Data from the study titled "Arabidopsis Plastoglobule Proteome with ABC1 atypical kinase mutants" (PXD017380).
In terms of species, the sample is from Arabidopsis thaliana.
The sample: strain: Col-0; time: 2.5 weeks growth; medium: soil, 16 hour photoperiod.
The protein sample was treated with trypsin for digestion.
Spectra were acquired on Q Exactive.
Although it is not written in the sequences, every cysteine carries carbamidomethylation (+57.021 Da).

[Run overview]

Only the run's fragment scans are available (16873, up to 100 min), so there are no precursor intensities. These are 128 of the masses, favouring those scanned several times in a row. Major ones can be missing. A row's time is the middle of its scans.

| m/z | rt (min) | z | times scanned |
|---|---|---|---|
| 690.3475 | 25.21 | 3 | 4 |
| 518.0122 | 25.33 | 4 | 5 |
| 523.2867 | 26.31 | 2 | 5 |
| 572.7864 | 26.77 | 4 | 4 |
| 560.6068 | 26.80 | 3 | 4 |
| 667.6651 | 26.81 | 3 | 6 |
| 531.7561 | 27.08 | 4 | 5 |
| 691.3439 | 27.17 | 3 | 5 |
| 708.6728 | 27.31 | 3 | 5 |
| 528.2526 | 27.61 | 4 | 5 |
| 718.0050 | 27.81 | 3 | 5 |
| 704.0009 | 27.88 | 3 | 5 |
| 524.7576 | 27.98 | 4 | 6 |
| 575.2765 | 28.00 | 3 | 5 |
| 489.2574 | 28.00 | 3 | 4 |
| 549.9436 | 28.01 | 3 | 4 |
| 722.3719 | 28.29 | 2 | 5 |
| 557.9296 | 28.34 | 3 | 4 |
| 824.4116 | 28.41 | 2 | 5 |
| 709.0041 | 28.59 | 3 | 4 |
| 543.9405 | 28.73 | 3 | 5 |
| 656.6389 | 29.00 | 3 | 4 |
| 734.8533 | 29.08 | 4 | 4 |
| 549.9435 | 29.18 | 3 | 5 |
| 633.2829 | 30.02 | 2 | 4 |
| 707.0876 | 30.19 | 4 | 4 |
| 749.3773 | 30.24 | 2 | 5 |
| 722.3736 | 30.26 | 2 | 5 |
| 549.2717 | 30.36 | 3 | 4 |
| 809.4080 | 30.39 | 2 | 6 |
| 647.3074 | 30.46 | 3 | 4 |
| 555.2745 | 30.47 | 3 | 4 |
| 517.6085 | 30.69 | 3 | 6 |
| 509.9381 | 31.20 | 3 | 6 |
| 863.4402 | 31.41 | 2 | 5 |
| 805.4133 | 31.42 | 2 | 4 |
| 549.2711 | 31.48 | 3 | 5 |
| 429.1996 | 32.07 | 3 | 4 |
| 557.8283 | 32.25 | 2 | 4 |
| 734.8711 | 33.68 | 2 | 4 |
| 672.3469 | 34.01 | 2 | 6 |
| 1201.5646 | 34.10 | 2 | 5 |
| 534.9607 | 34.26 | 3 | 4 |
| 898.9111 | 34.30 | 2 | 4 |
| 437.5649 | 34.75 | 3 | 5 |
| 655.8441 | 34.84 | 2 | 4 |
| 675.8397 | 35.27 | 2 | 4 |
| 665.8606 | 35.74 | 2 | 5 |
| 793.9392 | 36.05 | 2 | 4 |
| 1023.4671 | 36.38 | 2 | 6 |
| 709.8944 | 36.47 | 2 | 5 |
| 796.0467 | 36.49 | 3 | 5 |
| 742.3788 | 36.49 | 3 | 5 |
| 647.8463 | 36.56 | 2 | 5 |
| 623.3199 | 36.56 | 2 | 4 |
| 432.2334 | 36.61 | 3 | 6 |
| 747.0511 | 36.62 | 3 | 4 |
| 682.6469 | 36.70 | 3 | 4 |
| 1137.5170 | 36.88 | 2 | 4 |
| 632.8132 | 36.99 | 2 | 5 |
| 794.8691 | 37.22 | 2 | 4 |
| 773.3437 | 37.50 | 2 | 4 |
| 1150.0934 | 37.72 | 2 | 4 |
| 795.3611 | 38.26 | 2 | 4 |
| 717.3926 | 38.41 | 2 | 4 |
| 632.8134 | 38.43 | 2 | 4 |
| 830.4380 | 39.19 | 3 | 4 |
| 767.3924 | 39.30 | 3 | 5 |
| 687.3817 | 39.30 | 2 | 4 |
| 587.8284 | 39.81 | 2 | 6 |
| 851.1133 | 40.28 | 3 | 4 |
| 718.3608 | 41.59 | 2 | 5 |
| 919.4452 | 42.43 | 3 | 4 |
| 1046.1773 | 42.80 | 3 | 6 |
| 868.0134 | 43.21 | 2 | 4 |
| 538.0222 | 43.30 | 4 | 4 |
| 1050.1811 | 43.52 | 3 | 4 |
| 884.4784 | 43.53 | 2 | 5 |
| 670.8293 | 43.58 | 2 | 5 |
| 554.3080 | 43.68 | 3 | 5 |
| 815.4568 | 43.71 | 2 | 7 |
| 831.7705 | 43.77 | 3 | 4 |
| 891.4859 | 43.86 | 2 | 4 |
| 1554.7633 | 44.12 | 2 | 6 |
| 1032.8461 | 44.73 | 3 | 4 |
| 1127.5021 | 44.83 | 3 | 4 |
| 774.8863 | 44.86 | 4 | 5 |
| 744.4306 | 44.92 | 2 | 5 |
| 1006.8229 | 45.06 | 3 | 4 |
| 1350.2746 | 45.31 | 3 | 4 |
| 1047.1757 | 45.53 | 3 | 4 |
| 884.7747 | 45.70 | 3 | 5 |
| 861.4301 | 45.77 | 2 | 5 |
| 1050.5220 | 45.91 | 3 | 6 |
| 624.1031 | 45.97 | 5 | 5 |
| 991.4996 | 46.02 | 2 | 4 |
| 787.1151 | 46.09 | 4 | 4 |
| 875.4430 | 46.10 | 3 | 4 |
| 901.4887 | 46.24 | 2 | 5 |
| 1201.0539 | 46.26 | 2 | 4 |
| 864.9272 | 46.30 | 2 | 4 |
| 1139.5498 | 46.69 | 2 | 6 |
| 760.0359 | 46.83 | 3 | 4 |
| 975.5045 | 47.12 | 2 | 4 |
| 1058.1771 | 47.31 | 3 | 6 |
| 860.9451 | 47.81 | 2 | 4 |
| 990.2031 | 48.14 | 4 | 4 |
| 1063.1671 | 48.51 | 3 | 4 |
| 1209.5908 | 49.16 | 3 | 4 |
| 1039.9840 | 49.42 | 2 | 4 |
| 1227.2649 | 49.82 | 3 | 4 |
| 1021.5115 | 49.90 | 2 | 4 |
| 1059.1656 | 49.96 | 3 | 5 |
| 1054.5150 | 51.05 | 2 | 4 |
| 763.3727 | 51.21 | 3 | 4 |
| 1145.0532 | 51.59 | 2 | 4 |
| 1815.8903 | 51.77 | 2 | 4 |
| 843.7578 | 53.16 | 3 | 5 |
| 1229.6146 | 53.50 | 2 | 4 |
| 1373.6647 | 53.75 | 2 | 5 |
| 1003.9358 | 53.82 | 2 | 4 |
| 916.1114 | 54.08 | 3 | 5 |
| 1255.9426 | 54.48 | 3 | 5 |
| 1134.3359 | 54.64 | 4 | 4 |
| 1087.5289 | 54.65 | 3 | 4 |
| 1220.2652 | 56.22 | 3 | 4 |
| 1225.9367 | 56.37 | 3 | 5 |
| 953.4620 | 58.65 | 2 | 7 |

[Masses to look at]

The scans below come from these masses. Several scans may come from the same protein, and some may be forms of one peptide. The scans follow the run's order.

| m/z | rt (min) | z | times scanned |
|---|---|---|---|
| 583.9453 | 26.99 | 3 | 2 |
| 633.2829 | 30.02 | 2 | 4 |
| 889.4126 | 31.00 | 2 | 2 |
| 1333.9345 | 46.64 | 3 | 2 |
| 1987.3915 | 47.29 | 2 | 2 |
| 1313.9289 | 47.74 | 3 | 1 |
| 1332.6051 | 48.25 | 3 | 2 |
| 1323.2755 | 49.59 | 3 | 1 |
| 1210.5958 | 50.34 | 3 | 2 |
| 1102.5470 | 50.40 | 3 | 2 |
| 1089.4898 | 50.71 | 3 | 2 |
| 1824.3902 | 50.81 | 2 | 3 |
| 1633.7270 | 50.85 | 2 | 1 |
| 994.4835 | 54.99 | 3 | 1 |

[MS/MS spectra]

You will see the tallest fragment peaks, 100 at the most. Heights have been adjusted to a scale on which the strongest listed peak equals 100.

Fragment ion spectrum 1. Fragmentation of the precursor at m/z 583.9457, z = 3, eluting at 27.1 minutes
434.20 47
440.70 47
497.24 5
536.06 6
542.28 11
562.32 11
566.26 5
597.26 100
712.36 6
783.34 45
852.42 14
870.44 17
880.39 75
Shortlist:
1. ASKPTGPSGSPWYGSDR (prob. 90%)
From: a variant or close relative of Chlorophyll a-b binding protein 2, chloroplastic (LHCB1.1, P0CJ48)
Identified fragments:
434.20,y4
597.26,y5
783.34,y6
880.39,y7
440.70,y7^2
870.44,b10
852.42,b10-H2O

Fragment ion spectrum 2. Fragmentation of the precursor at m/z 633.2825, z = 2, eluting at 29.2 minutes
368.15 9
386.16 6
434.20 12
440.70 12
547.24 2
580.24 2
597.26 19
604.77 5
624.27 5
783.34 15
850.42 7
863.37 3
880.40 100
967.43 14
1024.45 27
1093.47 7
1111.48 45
Relative to scan 1, the neutral mass is about 484.26 Da lighter. Shared peaks include that scan's y4, y5, y6, y7 and y7^2.
Shortlist:
1. GPSGSPWYGSDR (prob. 99%)
From: Chlorophyll a-b binding protein 2, chloroplastic (LHCB1.1, P0CJ48) (or a close relative)
Identified fragments:
434.20,y4
597.26,y5
783.34,y6
880.40,y7
440.70,y7^2
967.43,y8
1024.45,y9
1111.48,y10
604.77,y11^2
580.24,y5-NH3
863.37,y7-NH3
1093.47,y10-H2O
547.24,y10-H2O^2
624.27,precursor-H2O^2

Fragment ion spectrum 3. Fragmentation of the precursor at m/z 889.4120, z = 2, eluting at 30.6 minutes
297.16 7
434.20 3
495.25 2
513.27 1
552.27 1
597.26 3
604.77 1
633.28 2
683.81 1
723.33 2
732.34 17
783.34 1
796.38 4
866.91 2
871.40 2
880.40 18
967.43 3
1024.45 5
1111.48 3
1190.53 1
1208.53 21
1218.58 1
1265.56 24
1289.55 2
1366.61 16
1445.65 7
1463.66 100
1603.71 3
Compared with scan 1, this peptide measures about 27.99 Da heavier. Shared peaks include scan 1's y4, y5, y6 and y7.
Shortlist:
1. [Formyl]-ASKPTGPSGSPWYGSDR (prob. 80%)
2. AS[Formyl]KPTGPSGSPWYGSDR (prob. 5%)
The peaks do not settle the modification site.
From: a variant or close relative of Chlorophyll a-b binding protein 2, chloroplastic (LHCB1.1, P0CJ48)
Identified fragments (best match):
434.20,y4
597.26,y5
783.34,y6
880.40,y7
967.43,y8
1024.45,y9
1111.48,y10
1208.53,y11
604.77,y11^2
1265.56,y12
633.28,y12^2
1366.61,y13
683.81,y13^2
1463.66,y14
732.34,y14^2
796.38,y15^2
513.27,b5
1603.71,b16
1190.53,y11-H2O
1445.65,y14-H2O
723.33,y14-H2O^2
297.16,b3-H2O
552.27,b6-H2O

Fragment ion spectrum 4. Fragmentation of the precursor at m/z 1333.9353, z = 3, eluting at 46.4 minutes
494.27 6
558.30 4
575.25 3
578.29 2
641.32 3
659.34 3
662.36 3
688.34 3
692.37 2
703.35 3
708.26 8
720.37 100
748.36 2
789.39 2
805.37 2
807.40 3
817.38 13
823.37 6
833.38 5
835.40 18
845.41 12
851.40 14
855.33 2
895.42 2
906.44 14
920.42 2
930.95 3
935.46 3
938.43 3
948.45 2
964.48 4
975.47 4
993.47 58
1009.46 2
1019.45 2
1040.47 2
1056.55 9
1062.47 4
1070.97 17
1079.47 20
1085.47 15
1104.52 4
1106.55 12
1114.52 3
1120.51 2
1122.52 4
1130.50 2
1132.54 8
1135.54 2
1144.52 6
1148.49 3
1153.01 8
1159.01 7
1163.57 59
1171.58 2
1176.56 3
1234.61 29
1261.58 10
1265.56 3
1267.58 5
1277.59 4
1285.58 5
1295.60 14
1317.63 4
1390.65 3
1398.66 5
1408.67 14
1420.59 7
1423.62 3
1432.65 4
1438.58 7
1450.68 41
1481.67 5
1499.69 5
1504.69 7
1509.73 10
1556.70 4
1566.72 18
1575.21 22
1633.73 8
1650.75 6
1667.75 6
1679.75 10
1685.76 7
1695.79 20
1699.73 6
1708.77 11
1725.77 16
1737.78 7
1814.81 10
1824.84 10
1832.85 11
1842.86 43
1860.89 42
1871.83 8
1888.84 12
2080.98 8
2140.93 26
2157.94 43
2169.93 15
Shortlist:
1. YLGPFSGEPPSYLTGEFPGDYGW[Dioxidation]DTAGLSADPETFAR (prob. 90%)
From: a variant or close relative of Chlorophyll a-b binding protein 2, chloroplastic (LHCB1.1, P0CJ48)
Identified fragments:
494.27,y4
720.37,y6
835.40,y7
906.44,y8
993.47,y9
1106.55,y10
1163.57,y11
1234.61,y12
1450.68,y14
1725.77,y16
1888.84,y17
2157.94,y20
1079.47,y20^2
1153.01,y21^2
1575.21,y29^2
578.29,b5
851.40,b8
948.45,b9
1132.54,b11
1295.60,b12
1408.67,b13
1509.73,b14
1695.79,b16
1842.86,b17
703.35,y6-NH3
1650.75,y15-H2O
833.38,b8-H2O
1114.52,b11-H2O
1277.59,b12-H2O
1824.84,b17-H2O
659.34,internal-PPSYLT
708.26,internal-PGDYGW[Dioxidation]

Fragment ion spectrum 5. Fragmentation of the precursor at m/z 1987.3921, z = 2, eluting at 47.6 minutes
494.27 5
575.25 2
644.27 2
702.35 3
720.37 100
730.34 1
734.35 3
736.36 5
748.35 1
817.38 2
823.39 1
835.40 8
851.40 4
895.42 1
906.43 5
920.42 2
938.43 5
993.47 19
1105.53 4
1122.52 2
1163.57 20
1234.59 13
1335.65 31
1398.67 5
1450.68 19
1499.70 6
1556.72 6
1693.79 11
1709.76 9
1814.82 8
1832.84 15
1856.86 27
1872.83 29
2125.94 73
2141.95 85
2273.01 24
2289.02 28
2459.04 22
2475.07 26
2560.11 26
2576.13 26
Shortlist:
1. YLGPFSGESPSYLTGEFP[Oxidation]GDYGWDTAGLSADPETFAR (prob. 65%)
2. YLGPFSGESPSYLTGEFPGDYGW[Oxidation]DTAGLSADPETFAR (prob. 5%)
The peaks do not settle the modification site.
From: Chlorophyll a-b binding protein 2, chloroplastic (LHCB1.1, P0CJ48) (or a close relative), if the peptide is right
Identified fragments (best match):
494.27,y4
720.37,y6
835.40,y7
906.43,y8
993.47,y9
1163.57,y11
1234.59,y12
1335.65,y13
1450.68,y14
1693.79,y16
1856.86,y17
2141.95,y20
2289.02,y21
2475.07,y23
2576.13,y24
851.40,b8
938.43,b9
1122.52,b11
1398.67,b13
1499.70,b14
1556.72,b15
1832.84,b17
702.35,y6-H2O
817.38,y7-H2O
920.42,b9-H2O
1814.82,b17-H2O

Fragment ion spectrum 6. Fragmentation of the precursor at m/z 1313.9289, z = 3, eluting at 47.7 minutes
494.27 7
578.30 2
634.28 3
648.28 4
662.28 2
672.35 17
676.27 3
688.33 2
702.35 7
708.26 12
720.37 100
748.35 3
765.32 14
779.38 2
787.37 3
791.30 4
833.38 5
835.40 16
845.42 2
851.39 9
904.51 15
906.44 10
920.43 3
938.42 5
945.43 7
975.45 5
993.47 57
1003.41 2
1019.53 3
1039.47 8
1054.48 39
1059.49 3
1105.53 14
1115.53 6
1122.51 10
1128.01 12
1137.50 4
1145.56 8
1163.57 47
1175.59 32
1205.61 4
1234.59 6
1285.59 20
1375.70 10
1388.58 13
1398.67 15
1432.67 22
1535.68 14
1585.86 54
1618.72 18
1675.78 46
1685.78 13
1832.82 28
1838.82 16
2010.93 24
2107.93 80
Shortlist:
1. YLGPFSGESPSYLTGEFPGDYGWD[Dehydrated]TAGLSADPETFAR (prob. 75%)
2. YLGPFSGESPSYLTGEFPGDYGWDT[Dehydrated]AGLSADPETFAR (prob. 15%)
The peaks do not settle the modification site.
From: Chlorophyll a-b binding protein 2, chloroplastic (LHCB1.1, P0CJ48) (or a close relative)
Identified fragments (best match):
494.27,y4
720.37,y6
835.40,y7
906.44,y8
993.47,y9
1163.57,y11
1234.59,y12
1432.67,y14
1675.78,y16
1838.82,y17
2107.93,y20
1054.48,y20^2
1128.01,y21^2
578.30,b5
851.39,b8
938.42,b9
1122.51,b11
1285.59,b12
1398.67,b13
1685.78,b16
1832.82,b17
702.35,y6-H2O
975.45,y9-H2O
1145.56,y11-H2O
833.38,b8-H2O
920.43,b9-H2O
676.27,internal-PGDYGW

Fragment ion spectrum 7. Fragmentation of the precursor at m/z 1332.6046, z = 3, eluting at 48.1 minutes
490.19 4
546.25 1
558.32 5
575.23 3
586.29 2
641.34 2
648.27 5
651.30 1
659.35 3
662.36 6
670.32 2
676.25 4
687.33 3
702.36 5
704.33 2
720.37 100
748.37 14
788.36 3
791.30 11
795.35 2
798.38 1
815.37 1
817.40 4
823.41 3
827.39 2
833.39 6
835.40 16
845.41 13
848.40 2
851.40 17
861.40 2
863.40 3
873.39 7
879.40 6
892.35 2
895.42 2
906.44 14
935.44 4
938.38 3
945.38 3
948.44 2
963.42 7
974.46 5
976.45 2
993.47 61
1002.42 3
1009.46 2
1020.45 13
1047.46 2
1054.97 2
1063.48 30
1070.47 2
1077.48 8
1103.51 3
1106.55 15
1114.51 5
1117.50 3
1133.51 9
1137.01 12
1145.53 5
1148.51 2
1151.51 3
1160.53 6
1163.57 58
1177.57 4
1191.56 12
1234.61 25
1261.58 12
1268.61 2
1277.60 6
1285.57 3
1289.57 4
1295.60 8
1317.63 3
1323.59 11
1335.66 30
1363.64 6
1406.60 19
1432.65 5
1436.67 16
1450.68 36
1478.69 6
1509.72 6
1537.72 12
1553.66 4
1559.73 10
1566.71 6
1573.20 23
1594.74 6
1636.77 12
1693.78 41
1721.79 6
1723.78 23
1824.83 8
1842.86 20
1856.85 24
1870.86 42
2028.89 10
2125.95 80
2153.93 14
Relative to scan 4, the neutral mass is about 3.99 Da lighter. The peaks in common include scan 4's y6, y7, y8, y9, y10, y11, y12 and y14. Moved by the same mass, divided by the ion's charge: that scan's y29^2 to 1573.20.
Shortlist:
1. YLGPFSGEPPS[Formyl]YLTGEFPGDYGWDTAGLSADPETFAR (prob. 80%)
From: a variant or close relative of Chlorophyll a-b binding protein 2, chloroplastic (LHCB1.1, P0CJ48), if the peptide is right
Identified fragments:
720.37,y6
835.40,y7
906.44,y8
993.47,y9
1106.55,y10
1163.57,y11
1234.61,y12
1335.66,y13
1450.68,y14
1636.77,y15
1693.78,y16
1856.85,y17
2028.89,y19
2125.95,y20
1063.48,y20^2
1137.01,y21^2
1573.20,y29^2
851.40,b8
948.44,b9
1160.53,b11
1323.59,b12
1436.67,b13
1537.72,b14
1594.74,b15
1723.78,b16
1870.86,b17
702.36,y6-H2O
976.45,y9-NH3
1317.63,y13-H2O
1054.97,y20-NH3^2
833.39,b8-H2O
1295.60,a12
1842.86,a17
490.19,internal-PGDYG

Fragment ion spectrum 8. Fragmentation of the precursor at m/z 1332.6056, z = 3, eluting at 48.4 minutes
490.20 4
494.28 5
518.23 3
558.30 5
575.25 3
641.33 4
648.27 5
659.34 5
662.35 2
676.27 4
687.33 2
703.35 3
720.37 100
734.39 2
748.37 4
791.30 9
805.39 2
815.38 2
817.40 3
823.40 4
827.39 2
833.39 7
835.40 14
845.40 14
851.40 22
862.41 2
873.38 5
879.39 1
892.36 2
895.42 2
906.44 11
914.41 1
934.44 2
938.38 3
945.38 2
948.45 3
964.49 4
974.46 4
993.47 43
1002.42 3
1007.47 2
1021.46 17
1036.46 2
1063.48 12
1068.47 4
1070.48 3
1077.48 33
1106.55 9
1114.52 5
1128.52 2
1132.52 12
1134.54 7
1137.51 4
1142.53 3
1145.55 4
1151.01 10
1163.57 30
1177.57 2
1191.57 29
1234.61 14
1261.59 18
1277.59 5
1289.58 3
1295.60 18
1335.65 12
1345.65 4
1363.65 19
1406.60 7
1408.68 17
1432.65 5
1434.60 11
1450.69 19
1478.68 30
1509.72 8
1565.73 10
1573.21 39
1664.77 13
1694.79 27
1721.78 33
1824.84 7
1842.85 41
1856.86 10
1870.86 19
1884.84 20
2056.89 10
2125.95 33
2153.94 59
Relative to scan 4, this peptide measures about 3.99 Da lighter. The peaks in common include scan 4's y4, y6, y7, y8, y9, y10, y11 and y12. Shifted by that mass, divided by the ion's charge: that scan's y16 to 1721.78, y17 to 1884.84, y20 to 2153.94, y20^2 to 1077.48, y21^2 to 1151.01.
Shortlist:
1. YLGPFSGEPPSYLTGEFPGDYGWDT[Formyl]AGLSADPETFAR (prob. 90%)
From: a variant or close relative of Chlorophyll a-b binding protein 2, chloroplastic (LHCB1.1, P0CJ48)
Identified fragments:
494.28,y4
720.37,y6
835.40,y7
906.44,y8
993.47,y9
1106.55,y10
1163.57,y11
1234.61,y12
1363.65,y13
1478.68,y14
1664.77,y15
1721.78,y16
1884.84,y17
2056.89,y19
2153.94,y20
1077.48,y20^2
1151.01,y21^2
1432.65,y26^2
1573.21,y29^2
851.40,b8
948.45,b9
1132.52,b11
1295.60,b12
1408.68,b13
1509.72,b14
1842.85,b17
703.35,y6-NH3
817.40,y7-H2O
1145.55,y11-H2O
1345.65,y13-H2O
1068.47,y20-H2O^2
833.39,b8-H2O
1114.52,b11-H2O
1277.59,b12-H2O
1824.84,b17-H2O
823.40,a8
490.20,internal-PGDYG
518.23,internal-PFSGE
659.34,internal-PPSYLT

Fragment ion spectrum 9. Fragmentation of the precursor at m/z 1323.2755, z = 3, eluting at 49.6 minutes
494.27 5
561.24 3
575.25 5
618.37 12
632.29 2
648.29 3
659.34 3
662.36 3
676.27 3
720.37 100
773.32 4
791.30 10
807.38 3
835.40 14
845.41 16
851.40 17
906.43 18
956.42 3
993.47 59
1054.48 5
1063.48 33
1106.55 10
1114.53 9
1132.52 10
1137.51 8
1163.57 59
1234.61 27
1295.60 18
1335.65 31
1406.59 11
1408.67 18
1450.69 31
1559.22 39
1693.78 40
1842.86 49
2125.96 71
Compared with scan 8, this peptide measures about 27.99 Da lighter. The peaks in common include that scan's y4, y6, y7, y8, y9, y10, y11 and y12. Moved by the same mass, divided by the ion's charge: scan 8's y13 to 1335.65, y14 to 1450.69, y16 to 1693.78, y20 to 2125.96, y20^2 to 1063.48.
Shortlist:
1. YLGPFSGEPPSYLTGEFPGDYGWDTAGLSADPETFAR (prob. 90%)
From: a variant or close relative of Chlorophyll a-b binding protein 2, chloroplastic (LHCB1.1, P0CJ48)
Identified fragments:
494.27,y4
720.37,y6
835.40,y7
906.43,y8
993.47,y9
1106.55,y10
1163.57,y11
1234.61,y12
1335.65,y13
1450.69,y14
1693.78,y16
2125.96,y20
1063.48,y20^2
1559.22,y29^2
851.40,b8
1132.52,b11
1295.60,b12
1408.67,b13
1842.86,b17
1054.48,y20-H2O^2
1114.53,b11-H2O
659.34,internal-PPSYLT

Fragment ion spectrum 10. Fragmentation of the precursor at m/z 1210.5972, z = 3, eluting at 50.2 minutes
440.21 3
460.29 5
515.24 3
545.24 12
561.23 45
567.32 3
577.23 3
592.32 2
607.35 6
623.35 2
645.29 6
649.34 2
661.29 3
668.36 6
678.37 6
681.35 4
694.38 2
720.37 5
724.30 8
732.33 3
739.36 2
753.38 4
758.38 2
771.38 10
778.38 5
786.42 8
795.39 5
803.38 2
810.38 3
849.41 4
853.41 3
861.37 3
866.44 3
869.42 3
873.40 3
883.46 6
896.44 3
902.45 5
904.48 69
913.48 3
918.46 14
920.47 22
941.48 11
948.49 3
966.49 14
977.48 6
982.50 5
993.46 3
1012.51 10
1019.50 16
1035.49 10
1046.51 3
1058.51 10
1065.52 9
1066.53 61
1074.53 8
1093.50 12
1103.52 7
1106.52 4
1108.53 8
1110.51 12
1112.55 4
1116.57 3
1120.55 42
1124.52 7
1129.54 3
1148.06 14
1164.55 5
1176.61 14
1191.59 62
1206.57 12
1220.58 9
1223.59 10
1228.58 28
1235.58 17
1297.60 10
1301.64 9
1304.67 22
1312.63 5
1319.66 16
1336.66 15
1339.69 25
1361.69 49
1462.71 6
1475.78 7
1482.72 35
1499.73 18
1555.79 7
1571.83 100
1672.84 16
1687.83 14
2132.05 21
Shortlist:
1. VAGD[Dehydrated]GPLGESEDLLYPGGSFDPLGLATDPEAFAELK (prob. 25%)
2. VAGDGPLGESED[Dehydrated]LLYPGGSFDPLGLATDPEAFAELK (prob. 5%)
The peaks do not settle the modification site.
From: a variant or close relative of Chlorophyll a-b binding protein 2, chloroplastic (LHCB1.1, P0CJ48), if the peptide is right
Identified fragments (best match):
607.35,y5
904.48,y8
1019.50,y9
1120.55,y10
1191.59,y11
1304.67,y12
1361.69,y13
681.35,y13^2
1571.83,y15
786.42,y15^2
2132.05,y21
1066.53,y21^2
1148.06,y22^2
592.32,b7
649.34,b8
778.38,b9
1103.52,y10-NH3
1482.72,y28-NH3^2
561.23,internal-PGGSFD
645.29,internal-PEAFAE

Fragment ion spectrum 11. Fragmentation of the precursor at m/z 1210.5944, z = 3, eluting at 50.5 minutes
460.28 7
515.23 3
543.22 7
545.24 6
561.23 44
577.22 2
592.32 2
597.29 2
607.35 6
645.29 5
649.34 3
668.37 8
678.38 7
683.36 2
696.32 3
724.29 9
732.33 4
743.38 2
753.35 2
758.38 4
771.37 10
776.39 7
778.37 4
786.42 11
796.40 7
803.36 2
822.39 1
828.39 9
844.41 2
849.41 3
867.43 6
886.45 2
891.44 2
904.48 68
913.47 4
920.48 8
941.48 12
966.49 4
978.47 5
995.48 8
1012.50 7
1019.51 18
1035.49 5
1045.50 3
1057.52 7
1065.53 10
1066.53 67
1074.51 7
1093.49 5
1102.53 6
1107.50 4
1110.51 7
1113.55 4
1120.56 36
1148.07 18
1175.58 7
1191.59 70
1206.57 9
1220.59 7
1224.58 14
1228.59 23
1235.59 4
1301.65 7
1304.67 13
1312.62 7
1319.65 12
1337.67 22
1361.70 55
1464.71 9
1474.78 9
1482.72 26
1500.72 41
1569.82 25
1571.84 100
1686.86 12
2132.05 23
Shortlist:
1. VAGD[Dehydrated]GPLGESEDLLYPGGSFDPLGLATDPEAFAELK (prob. 15%)
2. VAGDGPLGESED[Dehydrated]LLYPGGSFDPLGLATDPEAFAELK (prob. 15%)
The peaks do not settle the modification site.
From: a variant or close relative of Chlorophyll a-b binding protein 2, chloroplastic (LHCB1.1, P0CJ48), if the peptide is right
Identified fragments (best match):
460.28,y4
607.35,y5
678.38,y6
904.48,y8
1019.51,y9
1120.56,y10
1191.59,y11
1304.67,y12
1361.70,y13
1474.78,y14
1571.84,y15
786.42,y15^2
1686.86,y16
2132.05,y21
1066.53,y21^2
1148.07,y22^2
649.34,b8
778.37,b9
1057.52,y21-H2O^2
1482.72,y28-NH3^2
561.23,internal-PGGSFD
645.29,internal-PEAFAE

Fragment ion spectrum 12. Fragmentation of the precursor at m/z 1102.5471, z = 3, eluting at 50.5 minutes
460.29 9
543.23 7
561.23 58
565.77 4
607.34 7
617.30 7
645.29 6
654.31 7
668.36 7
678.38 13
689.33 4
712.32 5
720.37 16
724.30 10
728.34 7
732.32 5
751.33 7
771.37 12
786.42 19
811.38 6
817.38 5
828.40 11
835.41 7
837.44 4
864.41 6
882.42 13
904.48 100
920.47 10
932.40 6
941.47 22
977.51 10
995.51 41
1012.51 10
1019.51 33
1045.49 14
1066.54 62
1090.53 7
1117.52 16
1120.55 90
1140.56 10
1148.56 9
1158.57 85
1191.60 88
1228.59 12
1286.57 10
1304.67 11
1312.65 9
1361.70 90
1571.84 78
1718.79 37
Shortlist:
1. GPLGESEDLLYPGGSFDPLGLATDPEAFAELK (prob. 90%)
From: a variant or close relative of Chlorophyll a-b binding protein 2, chloroplastic (LHCB1.1, P0CJ48)
Identified fragments:
607.34,y5
678.38,y6
904.48,y8
1019.51,y9
1120.55,y10
1191.60,y11
1304.67,y12
1361.70,y13
1571.84,y15
786.42,y15^2
1066.54,y21^2
835.41,y16-NH3^2
561.23,internal-PGGSFD
645.29,internal-PEAFAE

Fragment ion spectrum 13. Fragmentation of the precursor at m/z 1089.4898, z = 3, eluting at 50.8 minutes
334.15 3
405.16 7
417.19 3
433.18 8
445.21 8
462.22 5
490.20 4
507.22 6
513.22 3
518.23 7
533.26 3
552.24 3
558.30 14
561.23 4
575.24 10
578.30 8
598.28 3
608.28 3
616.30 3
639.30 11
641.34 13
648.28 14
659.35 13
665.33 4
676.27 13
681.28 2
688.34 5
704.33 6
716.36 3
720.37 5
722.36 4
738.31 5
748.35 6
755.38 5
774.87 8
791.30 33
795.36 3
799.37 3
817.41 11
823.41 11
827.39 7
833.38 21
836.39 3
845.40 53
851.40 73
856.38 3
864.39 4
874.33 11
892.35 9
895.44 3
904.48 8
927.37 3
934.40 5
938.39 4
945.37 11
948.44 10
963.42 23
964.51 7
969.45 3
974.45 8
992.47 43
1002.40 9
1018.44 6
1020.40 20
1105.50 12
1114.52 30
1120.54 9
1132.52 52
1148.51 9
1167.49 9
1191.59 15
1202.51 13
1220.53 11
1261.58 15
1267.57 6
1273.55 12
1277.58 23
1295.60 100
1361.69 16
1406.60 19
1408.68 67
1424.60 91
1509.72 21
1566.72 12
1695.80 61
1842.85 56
Relative to scan 9, this peptide measures about 701.36 Da lighter. Shared peaks include that scan's b8, b11, b12, b13 and b17. Shifted by that mass: that scan's y11 to 462.22 (y5 here), y12 to 533.26 (y6 here), y20 to 1424.60 (y14 here).
Shortlist:
1. YLGPFSGEPPSYLTGEFPGDYGWDTAGLSAD (prob. 90%)
From: a variant or close relative of Chlorophyll a-b binding protein 2, chloroplastic (LHCB1.1, P0CJ48)
Identified fragments:
462.22,y5
533.26,y6
1424.60,y14
578.30,b5
665.33,b6
722.36,b7
851.40,b8
948.44,b9
1132.52,b11
1295.60,b12
1408.68,b13
1509.72,b14
1566.72,b15
1695.80,b16
1842.85,b17
616.30,y7-H2O
1406.60,y14-H2O
704.33,b7-H2O
833.38,b8-H2O
1114.52,b11-H2O
1277.58,b12-H2O
445.21,internal-PPSY
518.23,internal-PFSGE
558.30,internal-PPSYL

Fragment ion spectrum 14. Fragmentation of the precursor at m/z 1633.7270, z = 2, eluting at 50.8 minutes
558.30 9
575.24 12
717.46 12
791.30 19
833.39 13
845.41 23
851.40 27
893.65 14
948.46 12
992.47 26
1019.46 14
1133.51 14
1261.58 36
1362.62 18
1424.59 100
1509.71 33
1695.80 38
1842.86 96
Same neutral mass as scan 13, in a different charge state and at about the same time. Recurring here: that scan's b8, b9, b14, b16, b17 and y14.
Shortlist:
1. YLGPFSGEPPSYLTGEFPGDYGWDTAGLSAD (prob. 60%)
From: a variant or close relative of Chlorophyll a-b binding protein 2, chloroplastic (LHCB1.1, P0CJ48), if the peptide is right
Identified fragments:
1424.59,y14
851.40,b8
948.46,b9
1509.71,b14
1695.80,b16
1842.86,b17
833.39,b8-H2O
558.30,internal-PPSYL

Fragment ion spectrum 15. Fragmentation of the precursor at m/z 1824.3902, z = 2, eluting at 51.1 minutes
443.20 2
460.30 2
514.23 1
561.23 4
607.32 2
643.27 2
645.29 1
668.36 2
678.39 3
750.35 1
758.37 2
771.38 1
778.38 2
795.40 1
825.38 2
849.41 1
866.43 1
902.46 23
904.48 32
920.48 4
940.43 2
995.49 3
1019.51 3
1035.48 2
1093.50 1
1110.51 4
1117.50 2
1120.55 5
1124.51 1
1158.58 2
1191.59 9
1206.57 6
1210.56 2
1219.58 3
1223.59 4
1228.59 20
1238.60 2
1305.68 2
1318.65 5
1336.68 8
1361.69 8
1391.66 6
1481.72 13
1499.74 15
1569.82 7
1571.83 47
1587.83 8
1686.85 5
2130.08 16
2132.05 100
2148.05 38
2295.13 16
Against scan 12, this peptide measures about 342.15 Da heavier. Recurring here: scan 12's y6, y8, y9, y10, y11, y13 and y15.
Shortlist:
1. VAGDGPLGESEDLLYPGGSFDPLGLATDPEAFAELK (prob. 90%)
From: a variant or close relative of Chlorophyll a-b binding protein 2, chloroplastic (LHCB1.1, P0CJ48)
Identified fragments:
678.39,y6
904.48,y8
1019.51,y9
1120.55,y10
1191.59,y11
1361.69,y13
1571.83,y15
1686.85,y16
2132.05,y21
2295.13,y22
1318.65,y25^2
778.38,b9-H2O
561.23,internal-PGGSFD
645.29,internal-PEAFAE

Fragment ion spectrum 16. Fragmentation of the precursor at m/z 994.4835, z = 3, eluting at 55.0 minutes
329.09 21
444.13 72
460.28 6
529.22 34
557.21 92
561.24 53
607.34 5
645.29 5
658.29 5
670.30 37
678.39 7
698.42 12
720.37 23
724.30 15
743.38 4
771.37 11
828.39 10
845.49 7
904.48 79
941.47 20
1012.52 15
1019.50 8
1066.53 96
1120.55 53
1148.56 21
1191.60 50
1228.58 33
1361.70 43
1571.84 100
Relative to scan 12, this peptide measures about 324.19 Da lighter. Recurring here: that scan's y6, y8, y9, y10, y11, y13, y15 and y21^2.
Shortlist:
1. ESEDLLYPGGSFDPLGLATDPEAFAELK (prob. 90%)
From: a variant or close relative of Chlorophyll a-b binding protein 2, chloroplastic (LHCB1.1, P0CJ48)
Identified fragments:
460.28,y4
607.34,y5
678.39,y6
904.48,y8
1019.50,y9
1120.55,y10
1191.60,y11
1361.70,y13
1571.84,y15
1066.53,y21^2
561.24,internal-PGGSFD
645.29,internal-PEAFAE

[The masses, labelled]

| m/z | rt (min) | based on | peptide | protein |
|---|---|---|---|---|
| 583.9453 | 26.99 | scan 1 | ASKPTGPSGSPWYGSDR | a variant or close relative of LHCB1.1 |
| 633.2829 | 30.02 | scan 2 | GPSGSPWYGSDR | LHCB1.1 (or a close relative) |
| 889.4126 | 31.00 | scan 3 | [Formyl]-ASKPTGPSGSPWYGSDR (site uncertain) | a variant or close relative of LHCB1.1 |
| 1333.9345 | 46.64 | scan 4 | YLGPFSGEPPSYLTGEFPGDYGW[Dioxidation]DTAGLSADPETFAR | a variant or close relative of LHCB1.1 |
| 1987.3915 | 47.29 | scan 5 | YLGPFSGESPSYLTGEFP[Oxidation]GDYGWDTAGLSADPETFAR (uncertain) | LHCB1.1 (or a close relative), if the peptide is right |
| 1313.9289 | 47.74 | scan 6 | YLGPFSGESPSYLTGEFPGDYGWD[Dehydrated]TAGLSADPETFAR (site uncertain) | LHCB1.1 (or a close relative) |
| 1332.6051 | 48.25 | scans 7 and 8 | YLGPFSGEPPSYLTGEFPGDYGWDT[Formyl]AGLSADPETFAR | a variant or close relative of LHCB1.1 |
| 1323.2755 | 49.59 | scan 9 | YLGPFSGEPPSYLTGEFPGDYGWDTAGLSADPETFAR | a variant or close relative of LHCB1.1 |
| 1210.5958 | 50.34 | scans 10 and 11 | VAGD[Dehydrated]GPLGESEDLLYPGGSFDPLGLATDPEAFAELK (only a guess) | a variant or close relative of LHCB1.1, if the peptide is right |
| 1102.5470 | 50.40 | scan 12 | GPLGESEDLLYPGGSFDPLGLATDPEAFAELK | a variant or close relative of LHCB1.1 |
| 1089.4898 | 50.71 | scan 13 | YLGPFSGEPPSYLTGEFPGDYGWDTAGLSAD | a variant or close relative of LHCB1.1 |
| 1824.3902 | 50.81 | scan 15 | VAGDGPLGESEDLLYPGGSFDPLGLATDPEAFAELK | a variant or close relative of LHCB1.1 |
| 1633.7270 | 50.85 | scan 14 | YLGPFSGEPPSYLTGEFPGDYGWDTAGLSAD (uncertain) | a variant or close relative of LHCB1.1, if the peptide is right |
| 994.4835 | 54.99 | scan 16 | ESEDLLYPGGSFDPLGLATDPEAFAELK | a variant or close relative of LHCB1.1 |

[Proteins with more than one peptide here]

- Scans 1, 2, 3, 4, 6, 8, 9, 12, 13, 15 and 16: 8 peptides of Chlorophyll a-b binding protein 2, chloroplastic (LHCB1.1, P0CJ48) or of its close relatives. Scans 5, 7, 10, 11 and 14 may belong here too.